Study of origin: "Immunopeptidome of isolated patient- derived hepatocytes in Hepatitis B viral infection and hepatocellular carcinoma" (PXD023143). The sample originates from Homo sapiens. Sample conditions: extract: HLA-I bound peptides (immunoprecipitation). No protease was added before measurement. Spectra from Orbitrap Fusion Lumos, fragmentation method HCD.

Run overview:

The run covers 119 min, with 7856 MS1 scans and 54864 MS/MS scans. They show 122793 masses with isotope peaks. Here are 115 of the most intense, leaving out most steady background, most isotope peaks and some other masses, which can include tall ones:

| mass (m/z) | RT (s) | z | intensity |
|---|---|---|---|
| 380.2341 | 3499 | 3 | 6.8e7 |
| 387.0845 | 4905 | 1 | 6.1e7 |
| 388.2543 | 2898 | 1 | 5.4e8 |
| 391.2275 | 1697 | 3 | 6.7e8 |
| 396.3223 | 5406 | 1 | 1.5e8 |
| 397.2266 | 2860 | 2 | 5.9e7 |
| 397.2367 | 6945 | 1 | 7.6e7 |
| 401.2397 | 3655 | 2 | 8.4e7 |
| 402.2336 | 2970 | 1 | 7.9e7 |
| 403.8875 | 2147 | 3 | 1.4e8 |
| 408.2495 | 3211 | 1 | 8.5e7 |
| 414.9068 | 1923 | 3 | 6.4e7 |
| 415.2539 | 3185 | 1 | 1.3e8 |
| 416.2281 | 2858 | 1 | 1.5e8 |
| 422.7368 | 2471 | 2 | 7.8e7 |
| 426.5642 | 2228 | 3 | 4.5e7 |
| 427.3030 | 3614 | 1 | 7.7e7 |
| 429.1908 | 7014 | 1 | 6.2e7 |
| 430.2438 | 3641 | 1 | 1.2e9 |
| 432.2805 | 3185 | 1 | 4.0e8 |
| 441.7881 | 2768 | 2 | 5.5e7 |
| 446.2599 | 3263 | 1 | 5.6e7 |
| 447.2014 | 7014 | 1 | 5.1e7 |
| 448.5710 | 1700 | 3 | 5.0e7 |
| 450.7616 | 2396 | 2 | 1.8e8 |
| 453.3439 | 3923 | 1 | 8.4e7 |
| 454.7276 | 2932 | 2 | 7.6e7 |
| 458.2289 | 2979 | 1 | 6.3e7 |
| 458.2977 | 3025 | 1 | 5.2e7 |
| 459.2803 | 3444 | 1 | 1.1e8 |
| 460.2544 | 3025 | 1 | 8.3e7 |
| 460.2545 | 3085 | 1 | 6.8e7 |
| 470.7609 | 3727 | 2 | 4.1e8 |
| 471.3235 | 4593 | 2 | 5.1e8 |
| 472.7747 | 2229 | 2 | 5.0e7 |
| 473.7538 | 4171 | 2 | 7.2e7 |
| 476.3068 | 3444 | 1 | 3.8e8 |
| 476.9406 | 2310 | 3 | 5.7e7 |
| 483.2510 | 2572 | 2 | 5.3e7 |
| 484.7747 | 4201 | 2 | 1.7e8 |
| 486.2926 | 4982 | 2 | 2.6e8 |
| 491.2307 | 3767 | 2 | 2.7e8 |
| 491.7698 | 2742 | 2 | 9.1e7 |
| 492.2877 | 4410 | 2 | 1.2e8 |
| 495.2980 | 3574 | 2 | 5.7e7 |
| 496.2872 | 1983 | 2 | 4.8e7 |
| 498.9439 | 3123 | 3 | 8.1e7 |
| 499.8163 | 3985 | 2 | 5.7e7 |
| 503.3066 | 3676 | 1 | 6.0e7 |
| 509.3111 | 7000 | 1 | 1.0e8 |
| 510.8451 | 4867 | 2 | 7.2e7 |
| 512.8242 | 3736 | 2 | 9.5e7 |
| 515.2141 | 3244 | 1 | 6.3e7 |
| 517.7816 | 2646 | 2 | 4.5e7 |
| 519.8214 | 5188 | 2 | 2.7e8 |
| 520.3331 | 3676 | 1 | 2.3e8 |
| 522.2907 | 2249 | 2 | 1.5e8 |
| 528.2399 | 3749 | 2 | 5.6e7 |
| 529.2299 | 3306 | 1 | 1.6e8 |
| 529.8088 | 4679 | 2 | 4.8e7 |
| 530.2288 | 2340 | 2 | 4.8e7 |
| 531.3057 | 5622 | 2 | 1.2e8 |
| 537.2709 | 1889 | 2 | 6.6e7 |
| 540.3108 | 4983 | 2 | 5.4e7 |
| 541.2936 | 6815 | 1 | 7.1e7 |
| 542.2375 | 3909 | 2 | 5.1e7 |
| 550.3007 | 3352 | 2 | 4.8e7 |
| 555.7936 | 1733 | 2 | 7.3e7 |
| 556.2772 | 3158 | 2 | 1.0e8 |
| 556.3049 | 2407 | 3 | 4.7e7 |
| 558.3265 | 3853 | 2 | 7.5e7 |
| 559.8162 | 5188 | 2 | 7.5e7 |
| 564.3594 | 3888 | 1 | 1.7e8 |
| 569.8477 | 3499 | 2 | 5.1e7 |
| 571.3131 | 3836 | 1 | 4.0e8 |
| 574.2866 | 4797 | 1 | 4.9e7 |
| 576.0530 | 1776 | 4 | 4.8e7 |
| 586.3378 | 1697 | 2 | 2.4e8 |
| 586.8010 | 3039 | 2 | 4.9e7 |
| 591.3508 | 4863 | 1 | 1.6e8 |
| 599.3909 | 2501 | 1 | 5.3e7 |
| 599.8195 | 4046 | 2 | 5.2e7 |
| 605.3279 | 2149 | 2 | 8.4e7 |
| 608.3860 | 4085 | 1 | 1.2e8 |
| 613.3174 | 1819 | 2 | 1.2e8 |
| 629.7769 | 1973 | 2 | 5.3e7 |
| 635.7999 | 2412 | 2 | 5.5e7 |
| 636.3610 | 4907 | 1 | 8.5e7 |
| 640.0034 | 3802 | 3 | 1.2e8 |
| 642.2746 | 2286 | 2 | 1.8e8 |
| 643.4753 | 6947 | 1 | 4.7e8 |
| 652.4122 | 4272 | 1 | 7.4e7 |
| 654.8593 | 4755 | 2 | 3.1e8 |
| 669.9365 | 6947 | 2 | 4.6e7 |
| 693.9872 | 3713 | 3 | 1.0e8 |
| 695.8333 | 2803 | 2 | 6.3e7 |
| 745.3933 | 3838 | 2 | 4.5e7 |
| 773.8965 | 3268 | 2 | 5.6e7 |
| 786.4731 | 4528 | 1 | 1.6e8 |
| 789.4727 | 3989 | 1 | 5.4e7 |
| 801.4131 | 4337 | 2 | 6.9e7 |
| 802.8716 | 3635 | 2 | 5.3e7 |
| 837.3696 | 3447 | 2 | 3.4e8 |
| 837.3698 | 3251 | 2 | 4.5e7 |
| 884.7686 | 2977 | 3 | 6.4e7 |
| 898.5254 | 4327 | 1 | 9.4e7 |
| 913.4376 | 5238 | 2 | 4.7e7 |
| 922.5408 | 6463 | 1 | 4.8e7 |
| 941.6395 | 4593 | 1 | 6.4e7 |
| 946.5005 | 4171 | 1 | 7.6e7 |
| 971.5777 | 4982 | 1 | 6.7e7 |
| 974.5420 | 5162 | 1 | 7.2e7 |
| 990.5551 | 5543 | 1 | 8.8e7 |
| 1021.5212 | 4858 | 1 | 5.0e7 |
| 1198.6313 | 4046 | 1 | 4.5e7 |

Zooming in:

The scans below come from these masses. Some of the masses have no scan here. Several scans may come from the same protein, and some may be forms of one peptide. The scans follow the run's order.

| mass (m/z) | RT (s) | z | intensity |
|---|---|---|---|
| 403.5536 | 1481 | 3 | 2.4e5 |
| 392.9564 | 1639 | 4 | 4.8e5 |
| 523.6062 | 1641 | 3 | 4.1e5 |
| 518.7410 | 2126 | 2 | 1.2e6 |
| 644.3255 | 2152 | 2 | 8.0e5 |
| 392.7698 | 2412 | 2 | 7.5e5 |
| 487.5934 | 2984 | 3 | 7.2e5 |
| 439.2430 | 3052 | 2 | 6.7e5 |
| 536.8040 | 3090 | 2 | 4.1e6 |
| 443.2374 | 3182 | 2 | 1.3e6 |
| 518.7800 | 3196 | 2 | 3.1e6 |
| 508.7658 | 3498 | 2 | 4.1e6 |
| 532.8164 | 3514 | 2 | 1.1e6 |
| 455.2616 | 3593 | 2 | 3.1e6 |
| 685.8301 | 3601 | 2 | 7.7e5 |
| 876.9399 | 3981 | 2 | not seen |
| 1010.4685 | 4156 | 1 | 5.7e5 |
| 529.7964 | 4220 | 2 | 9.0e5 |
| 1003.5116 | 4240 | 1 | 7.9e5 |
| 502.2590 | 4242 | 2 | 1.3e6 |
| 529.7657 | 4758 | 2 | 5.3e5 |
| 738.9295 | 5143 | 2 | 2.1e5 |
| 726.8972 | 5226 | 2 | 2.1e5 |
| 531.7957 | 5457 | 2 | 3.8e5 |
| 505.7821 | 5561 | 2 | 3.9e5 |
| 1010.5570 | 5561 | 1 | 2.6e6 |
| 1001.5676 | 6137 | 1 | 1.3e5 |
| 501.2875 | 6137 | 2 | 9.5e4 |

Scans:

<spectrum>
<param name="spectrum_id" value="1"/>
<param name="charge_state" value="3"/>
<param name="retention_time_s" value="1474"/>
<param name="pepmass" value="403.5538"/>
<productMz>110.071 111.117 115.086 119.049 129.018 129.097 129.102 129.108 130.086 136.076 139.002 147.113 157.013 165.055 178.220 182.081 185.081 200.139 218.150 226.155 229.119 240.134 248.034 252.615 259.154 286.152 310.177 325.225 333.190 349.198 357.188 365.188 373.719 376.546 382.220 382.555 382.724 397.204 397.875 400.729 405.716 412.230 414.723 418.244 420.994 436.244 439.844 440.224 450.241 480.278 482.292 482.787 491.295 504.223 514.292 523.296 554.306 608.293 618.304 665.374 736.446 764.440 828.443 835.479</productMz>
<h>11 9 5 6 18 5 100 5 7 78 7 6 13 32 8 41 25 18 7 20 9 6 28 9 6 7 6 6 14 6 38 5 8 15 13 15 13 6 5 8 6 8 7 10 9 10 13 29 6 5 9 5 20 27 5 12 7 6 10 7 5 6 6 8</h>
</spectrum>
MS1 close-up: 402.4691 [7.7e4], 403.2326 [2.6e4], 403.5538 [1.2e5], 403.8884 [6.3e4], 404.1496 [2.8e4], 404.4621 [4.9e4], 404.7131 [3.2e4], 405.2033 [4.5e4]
Possible identities:
1. REAM[Oxidation]PKVAKY	very strong, 99%
Protein: Heme-binding protein 1 (HEBP1, Q9NRV9)
Identified fragments:
136.076	immonium Y
182.081	y(1)+
252.615	b(4)++
286.152	b(2)+
310.177	y(2)+
325.225	int PKV
357.188	b(3)+
365.188	b(6)++
382.220	prec-CH4SO+++
382.555	prec-CH4SO+++ M+1
397.875	prec-NH3+++
405.716	b(7)-H2O++
414.723	b(7)++
440.224	b(4)-CH4SO+
450.241	b(8)++
480.278	y(4)+
504.223	b(4)+
514.292	b(9)++
665.374	b(6)-CH4SO+
764.440	b(7)-CH4SO+
828.443	b(7)+
835.479	b(8)-CH4SO+

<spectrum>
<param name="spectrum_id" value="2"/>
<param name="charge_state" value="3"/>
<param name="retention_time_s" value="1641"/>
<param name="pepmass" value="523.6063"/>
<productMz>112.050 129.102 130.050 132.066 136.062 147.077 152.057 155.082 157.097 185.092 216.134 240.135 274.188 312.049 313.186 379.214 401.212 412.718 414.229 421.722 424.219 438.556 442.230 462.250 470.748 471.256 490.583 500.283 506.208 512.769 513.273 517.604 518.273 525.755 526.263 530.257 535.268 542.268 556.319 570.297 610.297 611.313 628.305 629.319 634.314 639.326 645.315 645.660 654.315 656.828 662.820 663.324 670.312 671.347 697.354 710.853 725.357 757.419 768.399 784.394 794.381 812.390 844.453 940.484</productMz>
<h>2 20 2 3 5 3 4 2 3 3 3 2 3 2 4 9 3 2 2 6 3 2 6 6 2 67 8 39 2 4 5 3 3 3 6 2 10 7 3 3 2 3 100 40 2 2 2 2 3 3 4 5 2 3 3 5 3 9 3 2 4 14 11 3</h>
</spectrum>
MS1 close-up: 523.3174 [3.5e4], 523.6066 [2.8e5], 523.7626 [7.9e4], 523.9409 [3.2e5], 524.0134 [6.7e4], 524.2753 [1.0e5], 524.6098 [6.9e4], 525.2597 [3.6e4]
Possible identities:
1. LERGGDPSKEPERV	very strong, 99%
Protein: NADH dehydrogenase [ubiquinone] 1 beta subcomplex subunit 8, mitochondrial (NDUFB8, O95169)
Identified fragments:
157.097	int PS-CO
185.092	int PS
216.134	int SK
274.188	y(2)+
313.186	int PSK
379.214	y(6)++
442.230	int PSKE
462.250	y(8)-H2O++
470.748	b(9)++
471.256	y(8)++
500.283	y(4)+
513.273	b(5)+
517.604	prec-H2O+++
526.263	b(10)-H2O++
535.268	b(10)++
610.297	b(6)-H2O+
611.313	y(5)-H2O+
628.305	b(6)+
725.357	b(7)+
757.419	y(6)+
784.394	a(8)+
794.381	b(8)-H2O+
812.390	b(8)+
844.453	y(7)+
940.484	b(9)+

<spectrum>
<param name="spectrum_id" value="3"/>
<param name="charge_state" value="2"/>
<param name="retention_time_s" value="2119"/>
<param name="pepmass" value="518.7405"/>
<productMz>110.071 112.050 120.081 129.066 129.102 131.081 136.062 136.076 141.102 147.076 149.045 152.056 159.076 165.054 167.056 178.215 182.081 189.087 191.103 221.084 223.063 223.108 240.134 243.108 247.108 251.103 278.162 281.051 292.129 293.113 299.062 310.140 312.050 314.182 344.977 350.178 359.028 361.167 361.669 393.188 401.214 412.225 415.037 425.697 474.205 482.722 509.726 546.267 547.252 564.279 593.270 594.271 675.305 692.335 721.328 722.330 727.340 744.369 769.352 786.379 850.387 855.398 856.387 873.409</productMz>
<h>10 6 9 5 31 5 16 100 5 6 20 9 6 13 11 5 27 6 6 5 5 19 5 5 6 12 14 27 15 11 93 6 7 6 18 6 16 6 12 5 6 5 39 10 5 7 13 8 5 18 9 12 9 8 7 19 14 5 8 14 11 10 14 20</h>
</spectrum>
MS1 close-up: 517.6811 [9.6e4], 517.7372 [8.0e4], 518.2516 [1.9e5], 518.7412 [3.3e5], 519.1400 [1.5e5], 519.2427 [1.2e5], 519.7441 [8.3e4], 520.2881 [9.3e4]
Possible identities:
1. YSNKAYQY	very strong, 99%
Protein: GTPase IMAP family member 6 (GIMAP6, Q6P9H5)
Identified fragments:
136.076	immonium Y
182.081	y(1)+
223.108	a(2)+
251.103	b(2)+
292.129	y(2)-H2O+
293.113	y(2)-NH3+
310.140	y(2)+
314.182	int NKA
401.214	int SNKA
546.267	b(5)-H2O+
547.252	b(5)-NH3+
564.279	b(5)+
727.340	b(6)+
769.352	y(6)-NH3+
786.379	y(6)+
855.398	b(7)+
856.387	y(7)-NH3+
873.409	y(7)+

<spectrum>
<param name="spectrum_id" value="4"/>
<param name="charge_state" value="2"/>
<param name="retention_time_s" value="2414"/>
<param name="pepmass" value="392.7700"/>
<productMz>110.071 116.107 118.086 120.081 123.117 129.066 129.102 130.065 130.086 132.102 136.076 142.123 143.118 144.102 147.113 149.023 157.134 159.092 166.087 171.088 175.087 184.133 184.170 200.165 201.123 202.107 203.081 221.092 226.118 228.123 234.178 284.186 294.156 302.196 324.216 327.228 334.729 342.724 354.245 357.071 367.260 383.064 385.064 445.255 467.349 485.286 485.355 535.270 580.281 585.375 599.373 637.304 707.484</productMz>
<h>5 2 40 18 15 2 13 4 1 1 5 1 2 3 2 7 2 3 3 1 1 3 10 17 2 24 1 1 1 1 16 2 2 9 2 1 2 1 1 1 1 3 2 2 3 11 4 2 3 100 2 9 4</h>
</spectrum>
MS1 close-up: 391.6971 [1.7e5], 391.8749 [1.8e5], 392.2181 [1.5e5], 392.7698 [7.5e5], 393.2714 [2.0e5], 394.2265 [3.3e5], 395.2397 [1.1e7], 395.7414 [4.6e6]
Possible identities: no peptide assigned

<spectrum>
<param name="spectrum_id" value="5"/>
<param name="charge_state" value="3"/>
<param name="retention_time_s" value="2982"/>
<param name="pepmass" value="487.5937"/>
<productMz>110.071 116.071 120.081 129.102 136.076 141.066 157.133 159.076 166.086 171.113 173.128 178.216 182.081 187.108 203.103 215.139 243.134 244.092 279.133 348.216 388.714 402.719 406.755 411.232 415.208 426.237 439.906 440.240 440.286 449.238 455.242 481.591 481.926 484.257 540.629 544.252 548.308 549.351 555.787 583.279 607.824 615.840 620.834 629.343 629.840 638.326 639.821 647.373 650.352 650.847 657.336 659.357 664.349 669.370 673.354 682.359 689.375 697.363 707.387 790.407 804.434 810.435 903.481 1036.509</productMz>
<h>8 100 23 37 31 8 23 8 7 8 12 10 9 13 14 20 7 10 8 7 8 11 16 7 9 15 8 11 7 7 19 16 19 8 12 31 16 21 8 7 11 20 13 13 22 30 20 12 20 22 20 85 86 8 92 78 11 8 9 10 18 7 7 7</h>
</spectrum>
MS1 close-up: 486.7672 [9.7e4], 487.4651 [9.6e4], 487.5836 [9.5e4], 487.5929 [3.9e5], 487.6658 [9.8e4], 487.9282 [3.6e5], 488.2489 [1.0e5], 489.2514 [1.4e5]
Possible identities:
1. [Gln->pyro-Glu]-QFRELPGRKYSP	very strong, 99%
Protein: NADH dehydrogenase [ubiquinone] 1 alpha subcomplex subunit 10, mitochondrial (NDUFA10, O95299)
Identified fragments:
116.071	y(1)+
120.081	immonium F
136.076	immonium Y
203.103	y(2)+
215.139	int EL-CO
243.134	int EL
402.719	y(7)++
415.208	b(3)+
481.591	prec-H2O+++
481.926	prec-H2O+++ M+1
484.257	b(8)++
544.252	b(4)+
548.308	b(9)++
620.834	b(10)-H2O++
629.343	a(5)+
629.840	b(10)++
657.336	b(5)+
664.349	b(11)-H2O++
673.354	b(11)++
689.375	y(6)-H2O+
707.387	y(6)+
804.434	y(7)+

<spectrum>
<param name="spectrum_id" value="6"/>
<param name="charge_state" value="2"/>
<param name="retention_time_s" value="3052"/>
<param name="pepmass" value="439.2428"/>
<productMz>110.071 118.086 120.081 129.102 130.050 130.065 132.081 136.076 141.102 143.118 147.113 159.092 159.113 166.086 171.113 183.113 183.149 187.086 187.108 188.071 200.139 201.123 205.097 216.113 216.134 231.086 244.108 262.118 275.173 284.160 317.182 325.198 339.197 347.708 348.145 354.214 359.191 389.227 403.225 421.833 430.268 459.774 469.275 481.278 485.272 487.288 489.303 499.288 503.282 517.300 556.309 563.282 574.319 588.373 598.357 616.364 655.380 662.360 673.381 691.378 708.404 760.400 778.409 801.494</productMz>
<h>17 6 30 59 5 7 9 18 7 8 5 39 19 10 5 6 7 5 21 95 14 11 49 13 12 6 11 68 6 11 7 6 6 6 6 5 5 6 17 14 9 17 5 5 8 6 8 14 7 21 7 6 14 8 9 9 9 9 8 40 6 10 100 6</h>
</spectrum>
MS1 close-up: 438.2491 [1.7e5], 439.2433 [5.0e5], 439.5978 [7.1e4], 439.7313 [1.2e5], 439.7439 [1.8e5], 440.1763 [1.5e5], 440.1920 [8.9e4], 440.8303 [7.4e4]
Possible identities:
1. VSKTSIGW	very strong, 99%
Protein: Dual E2 ubiquitin-conjugating enzyme/E3 ubiquitin-protein ligase BIRC6 (BIRC6, Q9NR09)
Identified fragments:
143.118	int IG-CO
159.092	immonium W
159.113	a(2)+
171.113	int IG
183.113	int SI-H2O
187.086	y(1)-H2O+
187.108	b(2)+
201.123	int SI
205.097	y(1)+
216.134	int SK
244.108	y(2)-H2O+
262.118	y(2)+
317.182	int SKT
359.191	int TSIG
430.268	int KTSI
485.272	b(5)-H2O+
503.282	b(5)+
563.282	y(5)+
588.373	a(6)+
598.357	b(6)-H2O+
616.364	b(6)+
655.380	b(7)-H2O+
673.381	b(7)+
691.378	y(6)+
760.400	y(7)-H2O+
778.409	y(7)+

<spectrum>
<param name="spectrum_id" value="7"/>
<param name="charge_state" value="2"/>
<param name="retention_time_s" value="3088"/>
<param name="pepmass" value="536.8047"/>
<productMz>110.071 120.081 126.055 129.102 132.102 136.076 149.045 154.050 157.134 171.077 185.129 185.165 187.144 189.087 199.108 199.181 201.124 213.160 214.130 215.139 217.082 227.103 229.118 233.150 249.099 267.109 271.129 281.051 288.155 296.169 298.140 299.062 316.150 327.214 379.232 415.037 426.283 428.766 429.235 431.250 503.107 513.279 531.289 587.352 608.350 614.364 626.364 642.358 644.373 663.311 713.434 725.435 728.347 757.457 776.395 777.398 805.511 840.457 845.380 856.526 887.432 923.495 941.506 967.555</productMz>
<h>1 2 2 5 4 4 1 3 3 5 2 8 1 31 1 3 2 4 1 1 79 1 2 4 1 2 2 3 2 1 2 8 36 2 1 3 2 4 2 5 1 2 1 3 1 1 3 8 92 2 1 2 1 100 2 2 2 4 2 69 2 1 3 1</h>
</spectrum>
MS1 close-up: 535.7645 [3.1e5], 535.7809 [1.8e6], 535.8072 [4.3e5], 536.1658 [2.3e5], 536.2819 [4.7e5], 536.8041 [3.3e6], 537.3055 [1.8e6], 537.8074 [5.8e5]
Possible identities:
1. SEVLGRPTTL	very strong, 99%
Protein: UDP-glucuronosyltransferase 2B10 (UGT2B10, P36537) (or a close relative)
Identified fragments:
132.102	y(1)+
185.165	int VL-CO
189.087	a(2)+
199.108	int PT
201.124	int EV-CO
213.160	int VL
214.130	int GR
215.139	y(2)-H2O+
217.082	b(2)+
229.118	int EV
233.150	y(2)+
288.155	a(3)+
298.140	b(3)-H2O+
316.150	b(3)+
327.214	int LGR
379.232	y(7)++
426.283	int VLGR
428.766	y(8)++
429.235	b(4)+
431.250	y(4)+
587.352	y(5)+
614.364	a(6)+
626.364	y(6)-H2O+
642.358	b(6)+
644.373	y(6)+
757.457	y(7)+
840.457	b(8)+
856.526	y(8)+
923.495	b(9)-H2O+
941.506	b(9)+
967.555	y(9)-H2O+

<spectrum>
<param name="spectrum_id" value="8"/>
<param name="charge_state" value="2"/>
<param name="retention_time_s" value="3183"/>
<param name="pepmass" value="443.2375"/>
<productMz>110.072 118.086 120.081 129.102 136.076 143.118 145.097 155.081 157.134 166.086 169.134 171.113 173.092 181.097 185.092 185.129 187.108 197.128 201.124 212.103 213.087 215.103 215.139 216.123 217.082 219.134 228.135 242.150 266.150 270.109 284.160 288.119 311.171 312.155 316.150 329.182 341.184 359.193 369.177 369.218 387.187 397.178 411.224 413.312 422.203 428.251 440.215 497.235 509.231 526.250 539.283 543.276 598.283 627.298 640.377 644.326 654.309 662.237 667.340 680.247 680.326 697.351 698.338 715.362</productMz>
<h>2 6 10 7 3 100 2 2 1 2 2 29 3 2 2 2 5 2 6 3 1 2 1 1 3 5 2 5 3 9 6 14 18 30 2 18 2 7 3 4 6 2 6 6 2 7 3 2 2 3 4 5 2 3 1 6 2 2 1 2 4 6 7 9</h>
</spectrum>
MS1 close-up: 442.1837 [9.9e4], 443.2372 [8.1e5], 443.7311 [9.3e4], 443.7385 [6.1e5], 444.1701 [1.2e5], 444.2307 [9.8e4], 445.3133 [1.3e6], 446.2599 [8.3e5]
Possible identities:
1. IGASVDPAGV	very strong, 98%
Protein: E3 ubiquitin-protein ligase UBR4 (UBR4, Q5T4S7)
Identified fragments:
118.086	y(1)+
143.118	a(2)+
171.113	b(2)+
185.092	int DP-CO
187.108	int SV
213.087	int DP
215.103	int VD
228.135	y(3)-H2O+
242.150	b(3)+
311.171	b(4)-H2O+
312.155	int VDP
329.182	b(4)+
428.251	b(5)+
440.215	y(5)-H2O+
539.283	y(6)-H2O+
543.276	b(6)+
644.326	y(7)+
697.351	y(8)-H2O+
715.362	y(8)+

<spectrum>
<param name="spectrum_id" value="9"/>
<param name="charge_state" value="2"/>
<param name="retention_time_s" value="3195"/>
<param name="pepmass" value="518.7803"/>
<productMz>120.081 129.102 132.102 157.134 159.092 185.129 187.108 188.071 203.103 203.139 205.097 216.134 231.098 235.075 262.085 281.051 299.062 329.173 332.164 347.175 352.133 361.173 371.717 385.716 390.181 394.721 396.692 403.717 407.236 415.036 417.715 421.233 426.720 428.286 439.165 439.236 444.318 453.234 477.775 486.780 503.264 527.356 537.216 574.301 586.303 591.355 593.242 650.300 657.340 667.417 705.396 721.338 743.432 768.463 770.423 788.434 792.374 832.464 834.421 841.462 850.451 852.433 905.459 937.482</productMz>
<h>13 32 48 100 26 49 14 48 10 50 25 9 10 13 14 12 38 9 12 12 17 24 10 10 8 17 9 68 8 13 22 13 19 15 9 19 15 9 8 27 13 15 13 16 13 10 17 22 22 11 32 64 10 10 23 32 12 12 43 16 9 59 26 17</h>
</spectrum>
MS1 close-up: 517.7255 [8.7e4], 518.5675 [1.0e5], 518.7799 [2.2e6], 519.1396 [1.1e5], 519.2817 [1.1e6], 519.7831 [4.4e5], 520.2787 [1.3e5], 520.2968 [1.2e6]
Possible identities:
1. VSKIVASM[Oxidation]W	strong, 90%
Protein: TOX high mobility group box family member 2 (TOX2, Q96NM4) (or a close relative)
Identified fragments:
159.092	immonium W
187.108	b(2)+
205.097	y(1)+
352.133	y(2)+
428.286	b(4)+
439.165	y(3)+
486.780	prec-CH4SO++
527.356	b(5)+
667.417	b(7)-H2O+
768.463	b(8)-CH4SO+
832.464	b(8)+
850.451	y(7)+
937.482	y(8)+

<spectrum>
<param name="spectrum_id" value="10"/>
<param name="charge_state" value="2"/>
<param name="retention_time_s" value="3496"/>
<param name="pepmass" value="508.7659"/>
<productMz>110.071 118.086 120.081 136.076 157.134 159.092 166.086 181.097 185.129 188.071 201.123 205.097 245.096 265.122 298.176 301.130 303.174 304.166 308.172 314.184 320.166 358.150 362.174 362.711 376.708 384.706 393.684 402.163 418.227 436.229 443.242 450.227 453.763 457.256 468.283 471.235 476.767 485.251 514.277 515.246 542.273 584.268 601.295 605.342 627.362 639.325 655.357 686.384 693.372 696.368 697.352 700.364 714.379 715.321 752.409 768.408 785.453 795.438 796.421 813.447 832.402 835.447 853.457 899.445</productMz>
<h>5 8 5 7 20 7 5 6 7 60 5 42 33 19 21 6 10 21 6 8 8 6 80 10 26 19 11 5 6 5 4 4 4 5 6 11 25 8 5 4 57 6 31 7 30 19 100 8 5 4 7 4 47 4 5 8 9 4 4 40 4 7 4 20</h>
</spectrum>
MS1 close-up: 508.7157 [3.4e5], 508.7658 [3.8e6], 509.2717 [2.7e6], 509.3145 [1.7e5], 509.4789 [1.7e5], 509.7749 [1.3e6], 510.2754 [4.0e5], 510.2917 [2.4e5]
Possible identities:
1. AIYHGIPM[Oxidation]V	very strong, 99%
Protein: UDP-glucuronosyltransferase 2B10 (UGT2B10, P36537) (or a close relative)
Identified fragments:
110.071	immonium H
118.086	y(1)+
136.076	immonium Y
157.134	a(2)+
185.129	b(2)+
201.123	y(2)-CH4SO+
265.122	y(2)+
298.176	y(3)-CH4SO+
308.172	int HGI
358.150	int YHG
362.174	y(3)+
376.708	b(7)++
450.227	b(8)++
457.256	a(4)+
468.283	y(5)-CH4SO+
471.235	int IYHG
476.767	prec-CH4SO++
485.251	b(4)+
514.277	a(5)+
542.273	b(5)+
605.342	y(6)-CH4SO+
627.362	a(6)+
655.357	b(6)+
752.409	b(7)+
768.408	y(7)-CH4SO+
832.402	y(7)+
835.447	b(8)-CH4SO+
899.445	b(8)+

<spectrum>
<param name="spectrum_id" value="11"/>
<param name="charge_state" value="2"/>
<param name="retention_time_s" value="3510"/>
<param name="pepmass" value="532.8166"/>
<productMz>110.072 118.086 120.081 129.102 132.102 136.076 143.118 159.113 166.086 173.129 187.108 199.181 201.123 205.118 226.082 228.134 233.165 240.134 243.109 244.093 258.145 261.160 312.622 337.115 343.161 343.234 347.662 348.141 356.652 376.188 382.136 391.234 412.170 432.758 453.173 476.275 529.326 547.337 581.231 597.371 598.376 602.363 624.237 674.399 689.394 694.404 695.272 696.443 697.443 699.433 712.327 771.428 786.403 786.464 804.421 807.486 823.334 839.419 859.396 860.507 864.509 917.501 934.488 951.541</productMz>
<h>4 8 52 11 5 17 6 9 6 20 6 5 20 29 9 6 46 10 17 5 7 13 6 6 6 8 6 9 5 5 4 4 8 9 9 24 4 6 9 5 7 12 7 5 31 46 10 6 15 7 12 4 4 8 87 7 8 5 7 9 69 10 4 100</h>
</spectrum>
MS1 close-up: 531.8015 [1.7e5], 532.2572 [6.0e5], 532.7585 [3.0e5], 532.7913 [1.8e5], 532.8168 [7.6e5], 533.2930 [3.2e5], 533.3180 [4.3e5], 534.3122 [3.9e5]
Possible identities:
1. ISGIFRPKF	very strong, 99%
Protein: Tyrosine-protein kinase Fes/Fps (FES, P07332)
Identified fragments:
120.081	immonium F
166.086	y(1)+
173.129	a(2)+
201.123	b(2)+
233.165	int IF-CO
240.134	b(3)-H2O+
258.145	b(3)+
261.160	int IF
391.234	y(3)+
432.758	y(7)++
476.275	y(8)++
529.326	y(4)-H2O+
547.337	y(4)+
674.399	b(6)+
694.404	y(5)+
807.486	y(6)+
864.509	y(7)+
951.541	y(8)+

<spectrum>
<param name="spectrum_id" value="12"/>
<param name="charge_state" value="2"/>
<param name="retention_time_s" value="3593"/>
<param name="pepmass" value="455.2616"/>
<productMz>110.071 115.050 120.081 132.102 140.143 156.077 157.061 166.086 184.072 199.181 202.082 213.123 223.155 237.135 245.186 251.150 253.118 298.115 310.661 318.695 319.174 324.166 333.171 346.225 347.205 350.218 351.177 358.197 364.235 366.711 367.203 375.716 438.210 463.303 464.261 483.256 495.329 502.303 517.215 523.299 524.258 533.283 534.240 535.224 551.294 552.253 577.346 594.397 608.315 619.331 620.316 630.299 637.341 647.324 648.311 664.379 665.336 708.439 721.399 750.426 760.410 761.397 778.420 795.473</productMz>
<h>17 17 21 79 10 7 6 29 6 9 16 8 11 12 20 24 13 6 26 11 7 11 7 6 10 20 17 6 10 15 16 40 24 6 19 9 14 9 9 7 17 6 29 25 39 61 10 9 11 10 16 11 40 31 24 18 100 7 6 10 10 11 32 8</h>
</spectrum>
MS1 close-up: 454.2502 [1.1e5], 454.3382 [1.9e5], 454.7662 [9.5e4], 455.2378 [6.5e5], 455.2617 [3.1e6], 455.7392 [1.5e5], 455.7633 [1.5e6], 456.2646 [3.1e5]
Possible identities:
1. GGSNVHIIL	very strong, 99%
Protein: Fatty acid synthase (FASN, P49327)
Identified fragments:
110.071	immonium H
115.050	b(2)+
132.102	y(1)+
184.072	b(3)-H2O+
202.082	b(3)+
223.155	int HI-CO
237.135	int VH
245.186	y(2)+
251.150	int HI
298.115	b(4)-H2O+
324.166	b(7)-H2O++
333.171	b(7)++
350.218	int VHI
351.177	int NVH
364.235	int HII
438.210	int SNVH
463.303	int VHII
464.261	int NVHI
495.329	y(4)+
524.258	a(6)+
534.240	b(6)-H2O+
535.224	b(6)-NH3+
552.253	b(6)+
594.397	y(5)+
637.341	a(7)+
647.324	b(7)-H2O+
648.311	b(7)-NH3+
665.336	b(7)+
708.439	y(6)+
750.426	a(8)+
760.410	b(8)-H2O+
761.397	b(8)-NH3+
778.420	b(8)+
795.473	y(7)+

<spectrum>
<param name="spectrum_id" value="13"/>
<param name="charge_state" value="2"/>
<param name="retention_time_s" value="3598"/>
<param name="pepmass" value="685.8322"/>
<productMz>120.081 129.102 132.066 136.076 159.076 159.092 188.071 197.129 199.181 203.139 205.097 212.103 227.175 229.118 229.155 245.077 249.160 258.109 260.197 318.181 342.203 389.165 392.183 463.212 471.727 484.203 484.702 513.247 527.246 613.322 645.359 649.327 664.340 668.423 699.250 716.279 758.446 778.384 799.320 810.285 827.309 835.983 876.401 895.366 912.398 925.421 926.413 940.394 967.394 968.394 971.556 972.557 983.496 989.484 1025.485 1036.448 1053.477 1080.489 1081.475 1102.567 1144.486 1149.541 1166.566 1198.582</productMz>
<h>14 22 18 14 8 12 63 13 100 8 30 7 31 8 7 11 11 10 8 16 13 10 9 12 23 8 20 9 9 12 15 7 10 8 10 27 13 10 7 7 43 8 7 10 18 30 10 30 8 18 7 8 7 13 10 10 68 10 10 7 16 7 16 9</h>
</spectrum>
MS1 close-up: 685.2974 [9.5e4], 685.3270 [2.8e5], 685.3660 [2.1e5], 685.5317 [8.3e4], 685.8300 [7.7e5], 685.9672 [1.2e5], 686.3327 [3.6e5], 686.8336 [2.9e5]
Possible identities:
1. LIDANHNM[Oxidation]QIW	very strong, 99%
Protein: Endoglin (ENG, P17813)
Identified fragments:
159.092	immonium W
199.181	a(2)+
205.097	y(1)+
227.175	b(2)+
318.181	y(2)+
342.203	b(3)+
463.212	b(8)++
527.246	b(9)++
664.340	b(6)+
778.384	b(7)+
925.421	b(8)+
989.484	b(9)-CH4SO+
1025.485	a(9)+
1036.448	b(9)-NH3+
1053.477	b(9)+
1080.489	y(9)-CH4SO+
1102.567	b(10)-CH4SO+
1144.486	y(9)+
1149.541	b(10)-NH3+
1166.566	b(10)+

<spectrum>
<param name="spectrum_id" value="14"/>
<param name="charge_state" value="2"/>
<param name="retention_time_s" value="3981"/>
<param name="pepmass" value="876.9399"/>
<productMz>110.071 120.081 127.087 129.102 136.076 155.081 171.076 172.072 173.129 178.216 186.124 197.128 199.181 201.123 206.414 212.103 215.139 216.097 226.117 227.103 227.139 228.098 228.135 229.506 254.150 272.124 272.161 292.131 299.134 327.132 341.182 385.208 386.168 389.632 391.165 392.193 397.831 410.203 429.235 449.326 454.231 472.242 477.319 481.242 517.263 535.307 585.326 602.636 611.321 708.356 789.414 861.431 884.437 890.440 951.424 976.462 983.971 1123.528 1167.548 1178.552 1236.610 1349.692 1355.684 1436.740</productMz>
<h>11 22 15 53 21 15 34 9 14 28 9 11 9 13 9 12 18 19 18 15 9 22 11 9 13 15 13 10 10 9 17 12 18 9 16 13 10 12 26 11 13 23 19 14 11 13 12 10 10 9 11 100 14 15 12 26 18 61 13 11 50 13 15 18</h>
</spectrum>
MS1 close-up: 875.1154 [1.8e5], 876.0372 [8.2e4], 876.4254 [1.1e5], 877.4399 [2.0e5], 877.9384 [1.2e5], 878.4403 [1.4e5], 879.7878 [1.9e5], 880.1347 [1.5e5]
Possible identities:
1. ASSASILFDPNDSSTLK	strong, 90%
Protein: UDP-glucuronosyltransferase 2B10 (UGT2B10, P36537)
Identified fragments:
120.081	immonium F
129.102	y(1)-H2O+
228.098	b(3)-H2O+
254.150	int ASI-H2O
272.161	int ASI
299.134	b(4)-H2O+
327.132	int DPN
386.168	b(5)-H2O+
517.263	b(6)+
535.307	y(5)+
861.431	y(8)+
976.462	y(9)+
1123.528	y(10)+
1236.610	y(11)+
1349.692	y(12)+
1436.740	y(13)+

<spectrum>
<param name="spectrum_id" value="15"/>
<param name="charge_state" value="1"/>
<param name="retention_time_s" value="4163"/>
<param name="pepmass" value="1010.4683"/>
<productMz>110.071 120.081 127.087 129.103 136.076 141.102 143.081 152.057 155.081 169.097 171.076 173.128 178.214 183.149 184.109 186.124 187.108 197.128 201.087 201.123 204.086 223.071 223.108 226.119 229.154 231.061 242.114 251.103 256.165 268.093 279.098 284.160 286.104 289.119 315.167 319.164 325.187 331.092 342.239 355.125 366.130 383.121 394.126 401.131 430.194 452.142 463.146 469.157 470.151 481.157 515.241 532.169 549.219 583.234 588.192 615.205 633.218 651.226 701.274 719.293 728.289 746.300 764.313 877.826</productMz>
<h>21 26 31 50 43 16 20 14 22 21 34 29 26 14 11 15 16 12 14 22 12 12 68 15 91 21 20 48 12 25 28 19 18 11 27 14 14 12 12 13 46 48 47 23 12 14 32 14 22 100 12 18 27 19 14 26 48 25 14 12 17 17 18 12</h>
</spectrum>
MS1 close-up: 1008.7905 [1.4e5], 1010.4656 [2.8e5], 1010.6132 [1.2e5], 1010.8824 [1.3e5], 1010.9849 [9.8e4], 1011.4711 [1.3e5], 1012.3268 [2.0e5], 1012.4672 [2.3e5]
Possible identities:
1. SYDDSTLPL	strong, 90%
Protein: Catenin delta-1 (CTNND1, O60716)
Identified fragments:
136.076	immonium Y
223.108	a(2)+
229.154	y(2)+
251.103	b(2)+
342.239	y(3)+
366.130	b(3)+
394.126	int YDD
463.146	b(4)-H2O+
481.157	b(4)+
651.226	b(6)-H2O+
764.313	b(7)-H2O+

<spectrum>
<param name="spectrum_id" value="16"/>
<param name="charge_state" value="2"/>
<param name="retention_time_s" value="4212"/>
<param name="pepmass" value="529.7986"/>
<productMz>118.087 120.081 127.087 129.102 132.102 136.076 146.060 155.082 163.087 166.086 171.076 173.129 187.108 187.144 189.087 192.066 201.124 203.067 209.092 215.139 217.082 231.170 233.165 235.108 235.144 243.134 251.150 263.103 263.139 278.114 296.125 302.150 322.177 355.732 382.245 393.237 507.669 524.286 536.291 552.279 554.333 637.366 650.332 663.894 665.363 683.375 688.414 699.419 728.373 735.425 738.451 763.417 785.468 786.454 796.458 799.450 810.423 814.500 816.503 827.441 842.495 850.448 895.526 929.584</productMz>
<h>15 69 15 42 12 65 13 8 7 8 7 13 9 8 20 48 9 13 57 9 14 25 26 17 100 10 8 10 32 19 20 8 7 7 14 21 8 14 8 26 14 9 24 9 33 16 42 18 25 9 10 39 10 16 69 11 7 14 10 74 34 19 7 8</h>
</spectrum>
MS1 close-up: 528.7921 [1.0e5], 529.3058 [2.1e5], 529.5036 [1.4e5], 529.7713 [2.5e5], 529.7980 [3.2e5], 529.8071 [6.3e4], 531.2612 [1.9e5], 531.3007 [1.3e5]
Possible identities:
1. YVLETAHLL	very strong, 99%
Protein: Kelch-like protein 36 (KLHL36, Q8N4N3)
Identified fragments:
132.102	y(1)+
136.076	immonium Y
235.144	a(2)+
263.139	b(2)+
382.245	y(3)+
554.333	y(5)+
665.363	y(6)-H2O+
683.375	y(6)+
796.458	y(7)+
895.526	y(8)+

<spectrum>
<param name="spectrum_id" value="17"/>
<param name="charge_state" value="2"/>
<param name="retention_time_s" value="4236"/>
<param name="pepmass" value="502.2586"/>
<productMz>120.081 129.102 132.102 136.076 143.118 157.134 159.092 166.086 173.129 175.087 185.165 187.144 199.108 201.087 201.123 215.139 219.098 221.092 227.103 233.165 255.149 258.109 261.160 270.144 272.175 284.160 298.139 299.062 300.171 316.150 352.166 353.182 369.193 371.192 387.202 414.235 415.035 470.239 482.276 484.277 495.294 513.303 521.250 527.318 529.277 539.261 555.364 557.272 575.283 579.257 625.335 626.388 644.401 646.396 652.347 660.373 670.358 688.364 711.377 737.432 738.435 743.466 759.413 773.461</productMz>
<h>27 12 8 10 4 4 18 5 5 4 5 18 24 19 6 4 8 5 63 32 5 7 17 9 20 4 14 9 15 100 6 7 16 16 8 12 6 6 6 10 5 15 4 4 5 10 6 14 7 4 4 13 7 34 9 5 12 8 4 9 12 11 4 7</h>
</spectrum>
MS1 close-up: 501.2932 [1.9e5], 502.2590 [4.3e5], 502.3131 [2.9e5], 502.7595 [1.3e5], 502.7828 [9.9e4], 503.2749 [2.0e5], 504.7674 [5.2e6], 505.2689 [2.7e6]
Possible identities:
1. WLSTSIPEA	very strong, 99%
Protein: Fatty acid synthase (FASN, P49327)
Identified fragments:
159.092	immonium W
201.087	y(2)-H2O+
219.098	y(2)+
272.175	a(2)+
298.139	y(3)-H2O+
300.171	b(2)+
316.150	y(3)+
369.193	b(3)-H2O+
387.202	b(3)+
470.239	b(4)-H2O+
557.272	b(5)-H2O+
575.283	b(5)+
660.373	a(6)+
670.358	b(6)-H2O+
688.364	b(6)+

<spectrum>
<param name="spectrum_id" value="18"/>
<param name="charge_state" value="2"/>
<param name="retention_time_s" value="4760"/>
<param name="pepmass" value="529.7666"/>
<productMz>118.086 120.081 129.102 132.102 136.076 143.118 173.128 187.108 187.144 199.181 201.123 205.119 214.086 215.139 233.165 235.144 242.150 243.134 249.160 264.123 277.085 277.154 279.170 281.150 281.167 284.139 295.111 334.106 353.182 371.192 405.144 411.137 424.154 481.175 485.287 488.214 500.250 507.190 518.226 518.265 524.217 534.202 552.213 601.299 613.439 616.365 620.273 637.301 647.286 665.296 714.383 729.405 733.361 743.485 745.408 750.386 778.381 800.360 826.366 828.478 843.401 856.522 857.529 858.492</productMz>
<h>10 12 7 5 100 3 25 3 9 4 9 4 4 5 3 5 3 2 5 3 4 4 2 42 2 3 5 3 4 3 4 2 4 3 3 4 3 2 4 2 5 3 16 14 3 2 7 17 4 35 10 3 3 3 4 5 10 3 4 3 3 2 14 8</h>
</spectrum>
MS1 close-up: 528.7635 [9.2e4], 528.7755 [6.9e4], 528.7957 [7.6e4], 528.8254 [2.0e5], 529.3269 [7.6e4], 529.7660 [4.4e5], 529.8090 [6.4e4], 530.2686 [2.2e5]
Possible identities:
1. FM[Oxidation]EGAIIYV	very strong, 99%
Protein: Abl interactor 1 (ABI1, Q8IZP0)
Identified fragments:
118.086	y(1)+
120.081	immonium F
136.076	immonium Y
242.150	int GAI
249.160	int IY-CO
277.085	int M[Oxidation]E
277.154	int IY
281.150	y(2)+
295.111	b(2)+
334.106	int M[Oxidation]EG
371.192	int EGAI
405.144	int M[Oxidation]EGA
424.154	b(3)+
481.175	b(4)+
488.214	b(5)-CH4SO+
524.217	a(5)+
534.202	b(5)-H2O+
552.213	b(5)+
601.299	b(6)-CH4SO+
637.301	a(6)+
647.286	b(6)-H2O+
665.296	b(6)+
714.383	b(7)-CH4SO+
750.386	a(7)+
778.381	b(7)+

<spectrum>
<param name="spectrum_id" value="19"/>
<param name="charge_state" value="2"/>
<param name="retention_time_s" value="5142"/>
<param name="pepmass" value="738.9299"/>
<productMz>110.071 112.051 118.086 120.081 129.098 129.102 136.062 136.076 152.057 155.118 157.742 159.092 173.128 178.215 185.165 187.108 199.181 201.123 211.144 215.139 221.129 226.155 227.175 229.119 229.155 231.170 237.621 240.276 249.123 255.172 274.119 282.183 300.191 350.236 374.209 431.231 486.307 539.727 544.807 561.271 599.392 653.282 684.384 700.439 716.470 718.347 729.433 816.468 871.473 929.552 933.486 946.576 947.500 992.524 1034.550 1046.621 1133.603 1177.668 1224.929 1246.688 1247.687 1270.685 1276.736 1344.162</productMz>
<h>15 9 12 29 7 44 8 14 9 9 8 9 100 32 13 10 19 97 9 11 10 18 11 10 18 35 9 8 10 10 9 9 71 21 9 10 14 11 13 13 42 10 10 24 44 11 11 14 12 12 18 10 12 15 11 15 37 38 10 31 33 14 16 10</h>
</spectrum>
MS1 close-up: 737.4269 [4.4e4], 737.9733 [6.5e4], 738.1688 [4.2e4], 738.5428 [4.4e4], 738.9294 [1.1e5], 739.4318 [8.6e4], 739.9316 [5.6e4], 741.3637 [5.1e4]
Possible identities:
1. VTVGIVASGCFVLIV	strong, 85%
Protein: Olfactory receptor 10G8 (OR10G8, Q8NGN5)
Identified fragments:
118.086	y(1)+
120.081	immonium F
173.128	a(2)+
201.123	b(2)+
231.170	y(2)+
282.183	b(3)-H2O+
300.191	b(3)+
1133.603	b(12)+
1177.668	y(12)+
1246.688	b(13)+
1247.687	b(13)+ M+1
1276.736	y(13)+

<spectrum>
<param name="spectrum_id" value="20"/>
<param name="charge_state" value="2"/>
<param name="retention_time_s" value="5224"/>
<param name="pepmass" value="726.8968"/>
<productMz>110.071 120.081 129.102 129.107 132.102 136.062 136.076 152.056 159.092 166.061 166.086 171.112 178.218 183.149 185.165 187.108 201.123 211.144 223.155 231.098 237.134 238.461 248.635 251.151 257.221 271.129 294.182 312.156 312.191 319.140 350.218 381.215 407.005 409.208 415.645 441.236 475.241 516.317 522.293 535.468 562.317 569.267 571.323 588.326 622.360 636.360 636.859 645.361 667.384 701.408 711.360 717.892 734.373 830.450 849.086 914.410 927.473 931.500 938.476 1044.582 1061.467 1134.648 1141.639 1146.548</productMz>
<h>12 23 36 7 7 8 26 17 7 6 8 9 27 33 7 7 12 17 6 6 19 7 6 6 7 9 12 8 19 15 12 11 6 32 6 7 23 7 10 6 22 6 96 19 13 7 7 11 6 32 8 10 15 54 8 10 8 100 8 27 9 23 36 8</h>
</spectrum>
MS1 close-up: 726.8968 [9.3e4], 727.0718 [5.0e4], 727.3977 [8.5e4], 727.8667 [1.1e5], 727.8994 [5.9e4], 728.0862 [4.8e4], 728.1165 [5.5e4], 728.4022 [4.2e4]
Possible identities:
1. [Gln->pyro-Glu]-QSLPLTEIIRHY	very strong, 99%
Protein: Signal transducer and activator of transcription 2 (STAT2, P52630)
Identified fragments:
110.071	immonium H
136.076	immonium Y
183.149	int LP-CO
201.123	int SL
211.144	int LP
231.098	int TE
294.182	int PLT-H2O
312.156	b(3)+
312.191	int PLT
319.140	y(2)+
381.215	a(4)+
409.208	b(4)+
441.236	int PLTE
475.241	y(3)+
522.293	b(5)+
562.317	y(9)-H2O++
571.323	y(9)++
588.326	y(4)+
636.360	b(11)++
636.859	b(11)++ M+1
701.408	y(5)+
717.892	prec-H2O++
734.373	b(7)-H2O+
830.450	y(6)+
931.500	y(7)+
1044.582	y(8)+
1134.648	b(10)+
1141.639	y(9)+

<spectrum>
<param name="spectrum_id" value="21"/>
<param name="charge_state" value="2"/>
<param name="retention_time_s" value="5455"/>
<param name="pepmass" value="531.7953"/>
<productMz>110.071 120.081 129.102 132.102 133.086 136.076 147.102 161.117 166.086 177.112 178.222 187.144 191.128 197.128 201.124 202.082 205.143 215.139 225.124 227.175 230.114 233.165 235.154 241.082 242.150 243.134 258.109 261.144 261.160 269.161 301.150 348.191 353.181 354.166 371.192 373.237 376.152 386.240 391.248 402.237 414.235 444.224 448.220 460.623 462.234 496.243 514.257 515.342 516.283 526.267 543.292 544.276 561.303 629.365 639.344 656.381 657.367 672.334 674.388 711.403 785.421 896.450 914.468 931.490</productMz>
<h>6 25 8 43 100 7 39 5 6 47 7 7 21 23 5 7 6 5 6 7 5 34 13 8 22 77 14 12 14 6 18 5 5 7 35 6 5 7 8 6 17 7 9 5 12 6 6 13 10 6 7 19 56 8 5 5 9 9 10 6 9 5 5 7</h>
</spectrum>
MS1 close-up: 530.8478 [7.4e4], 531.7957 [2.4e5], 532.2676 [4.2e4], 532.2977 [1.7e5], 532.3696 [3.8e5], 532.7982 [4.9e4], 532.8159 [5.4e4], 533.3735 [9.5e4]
Possible identities:
1. FLSNVLQEL	very strong, 99%
Protein: Dual E2 ubiquitin-conjugating enzyme/E3 ubiquitin-protein ligase BIRC6 (BIRC6, Q9NR09)
Identified fragments:
120.081	immonium F
132.102	y(1)+
201.124	int LS
202.082	int SN
230.114	int QE-CO
233.165	a(2)+
242.150	int LQ
243.134	y(2)-H2O+
258.109	int QE
261.144	y(2)+
261.160	b(2)+
301.150	int SNV
348.191	b(3)+
371.192	y(3)-H2O+
414.235	int LSNV
444.224	b(4)-H2O+
462.234	b(4)+
543.292	b(5)-H2O+
544.276	b(5)-NH3+
561.303	b(5)+
656.381	b(6)-H2O+
657.367	b(6)-NH3+
674.388	b(6)+
785.421	b(7)-NH3+
914.468	b(8)-NH3+
931.490	b(8)+

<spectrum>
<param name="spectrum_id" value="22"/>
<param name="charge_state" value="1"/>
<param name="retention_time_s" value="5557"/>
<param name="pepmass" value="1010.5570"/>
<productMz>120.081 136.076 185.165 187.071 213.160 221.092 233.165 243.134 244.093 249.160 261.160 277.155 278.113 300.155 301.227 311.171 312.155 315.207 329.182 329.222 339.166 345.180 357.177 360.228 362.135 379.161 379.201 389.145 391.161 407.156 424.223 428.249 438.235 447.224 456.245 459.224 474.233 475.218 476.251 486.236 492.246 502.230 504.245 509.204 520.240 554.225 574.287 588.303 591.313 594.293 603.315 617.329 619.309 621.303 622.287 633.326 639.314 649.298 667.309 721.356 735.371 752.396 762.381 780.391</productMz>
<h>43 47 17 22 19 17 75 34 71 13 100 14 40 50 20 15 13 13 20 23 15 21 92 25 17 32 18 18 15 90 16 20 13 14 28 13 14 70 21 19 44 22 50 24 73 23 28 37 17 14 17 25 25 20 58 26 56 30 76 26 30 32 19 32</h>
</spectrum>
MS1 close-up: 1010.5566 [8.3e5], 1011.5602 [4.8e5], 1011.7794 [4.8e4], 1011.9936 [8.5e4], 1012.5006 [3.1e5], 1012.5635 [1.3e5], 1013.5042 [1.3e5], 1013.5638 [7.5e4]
Possible identities:
1. FLYGGELVL	strong, 90%
Protein: Kelch-like protein 36 (KLHL36, Q8N4N3)
Identified fragments:
120.081	immonium F
136.076	immonium Y
213.160	y(2)-H2O+
233.165	a(2)+
244.093	int GGE
261.160	b(2)+
278.113	int YGG
300.155	int GEL
357.177	int GGEL
407.156	int YGGE
424.223	b(3)+
639.314	a(6)+
649.298	b(6)-H2O+
667.309	b(6)+
752.396	a(7)+
762.381	b(7)-H2O+
780.391	b(7)+

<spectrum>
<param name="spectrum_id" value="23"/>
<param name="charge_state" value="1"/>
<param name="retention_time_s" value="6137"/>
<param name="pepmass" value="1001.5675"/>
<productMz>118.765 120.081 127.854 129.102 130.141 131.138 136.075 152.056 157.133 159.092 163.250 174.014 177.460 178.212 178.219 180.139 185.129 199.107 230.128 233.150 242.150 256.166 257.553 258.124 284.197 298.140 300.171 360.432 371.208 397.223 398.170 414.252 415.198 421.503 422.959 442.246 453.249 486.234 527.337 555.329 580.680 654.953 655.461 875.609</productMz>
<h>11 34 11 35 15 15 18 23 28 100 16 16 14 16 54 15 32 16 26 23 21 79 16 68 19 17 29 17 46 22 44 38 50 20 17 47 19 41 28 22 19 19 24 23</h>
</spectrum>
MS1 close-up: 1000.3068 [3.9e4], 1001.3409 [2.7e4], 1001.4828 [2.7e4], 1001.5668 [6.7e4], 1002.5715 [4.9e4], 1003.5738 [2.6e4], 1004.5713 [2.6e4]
Possible identities:
1. ALAWLDVTL	very strong, 98%
Protein: GTPase IMAP family member 6 (GIMAP6, Q6P9H5)
Identified fragments:
157.133	a(2)+
159.092	immonium W
185.129	b(2)+
233.150	y(2)+
256.166	b(3)+
371.208	int LAW
414.252	a(4)+
415.198	int WLD
442.246	b(4)+
486.234	int AWLD
527.337	a(5)+
555.329	b(5)+

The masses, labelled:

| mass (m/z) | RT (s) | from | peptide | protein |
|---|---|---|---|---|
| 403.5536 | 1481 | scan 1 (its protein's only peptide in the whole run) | REAM[Oxidation]PKVAKY | HEBP1 (rests on one peptide) |
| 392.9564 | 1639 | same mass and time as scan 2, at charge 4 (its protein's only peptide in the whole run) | LERGGDPSKEPERV | NDUFB8 (rests on one peptide) |
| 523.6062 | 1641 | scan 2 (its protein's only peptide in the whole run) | LERGGDPSKEPERV | NDUFB8 (rests on one peptide) |
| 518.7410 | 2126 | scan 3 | YSNKAYQY | GIMAP6 |
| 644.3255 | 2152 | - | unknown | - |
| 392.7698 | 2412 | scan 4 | unknown | - |
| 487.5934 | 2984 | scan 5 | [Gln->pyro-Glu]-QFRELPGRKYSP | NDUFA10 |
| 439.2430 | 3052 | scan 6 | VSKTSIGW | BIRC6 |
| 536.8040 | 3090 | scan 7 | SEVLGRPTTL | UGT2B10 (or a close relative) |
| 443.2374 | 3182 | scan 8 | IGASVDPAGV | UBR4 |
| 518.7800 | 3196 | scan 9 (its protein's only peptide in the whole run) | VSKIVASM[Oxidation]W | TOX2 (or a close relative) (rests on one peptide) |
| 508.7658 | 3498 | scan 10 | AIYHGIPM[Oxidation]V | UGT2B10 (or a close relative) |
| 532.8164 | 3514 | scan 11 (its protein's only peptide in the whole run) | ISGIFRPKF | FES (rests on one peptide) |
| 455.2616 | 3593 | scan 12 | GGSNVHIIL | FASN |
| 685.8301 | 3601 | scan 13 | LIDANHNM[Oxidation]QIW | ENG |
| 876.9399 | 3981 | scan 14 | ASSASILFDPNDSSTLK | UGT2B10 |
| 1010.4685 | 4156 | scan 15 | SYDDSTLPL | CTNND1 |
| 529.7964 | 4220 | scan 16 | YVLETAHLL | KLHL36 |
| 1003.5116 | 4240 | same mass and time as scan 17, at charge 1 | WLSTSIPEA | FASN |
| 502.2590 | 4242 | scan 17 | WLSTSIPEA | FASN |
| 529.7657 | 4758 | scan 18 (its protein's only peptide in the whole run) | FM[Oxidation]EGAIIYV | ABI1 (rests on one peptide) |
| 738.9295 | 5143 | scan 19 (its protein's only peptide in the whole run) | VTVGIVASGCFVLIV | OR10G8 (rests on one peptide) |
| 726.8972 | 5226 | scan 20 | [Gln->pyro-Glu]-QSLPLTEIIRHY | STAT2 |
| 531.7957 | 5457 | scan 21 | FLSNVLQEL | BIRC6 |
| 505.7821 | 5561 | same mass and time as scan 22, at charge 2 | FLYGGELVL | KLHL36 |
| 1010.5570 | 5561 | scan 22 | FLYGGELVL | KLHL36 |
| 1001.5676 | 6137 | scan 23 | ALAWLDVTL | GIMAP6 |
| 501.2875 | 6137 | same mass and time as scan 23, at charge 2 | ALAWLDVTL | GIMAP6 |

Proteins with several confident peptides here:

- Scans 3 and 23: 2 peptides of GTPase IMAP family member 6 (GIMAP6, Q6P9H5). These scans cover residues 184-192 and 231-238 of its 292 residues.
- Scans 6 and 21: 2 peptides of Dual E2 ubiquitin-conjugating enzyme/E3 ubiquitin-protein ligase BIRC6 (BIRC6, Q9NR09). These scans cover residues 2095-2103 and 3323-3330 of its 4857 residues.
- Scans 7, 10 and 14: 3 peptides of UDP-glucuronosyltransferase 2B10 (UGT2B10, P36537). These scans cover residues 56-72, 236-245 and 382-390 of its 528 residues. 2 of the peptides could also come from a close relative.
- Scans 12 and 17: 2 peptides of Fatty acid synthase (FASN, P49327). These scans cover residues 396-404 and 712-720 of its 2511 residues.
- Scans 16 and 22: 2 peptides of Kelch-like protein 36 (KLHL36, Q8N4N3). These scans cover residues 103-111 and 118-126 of its 616 residues.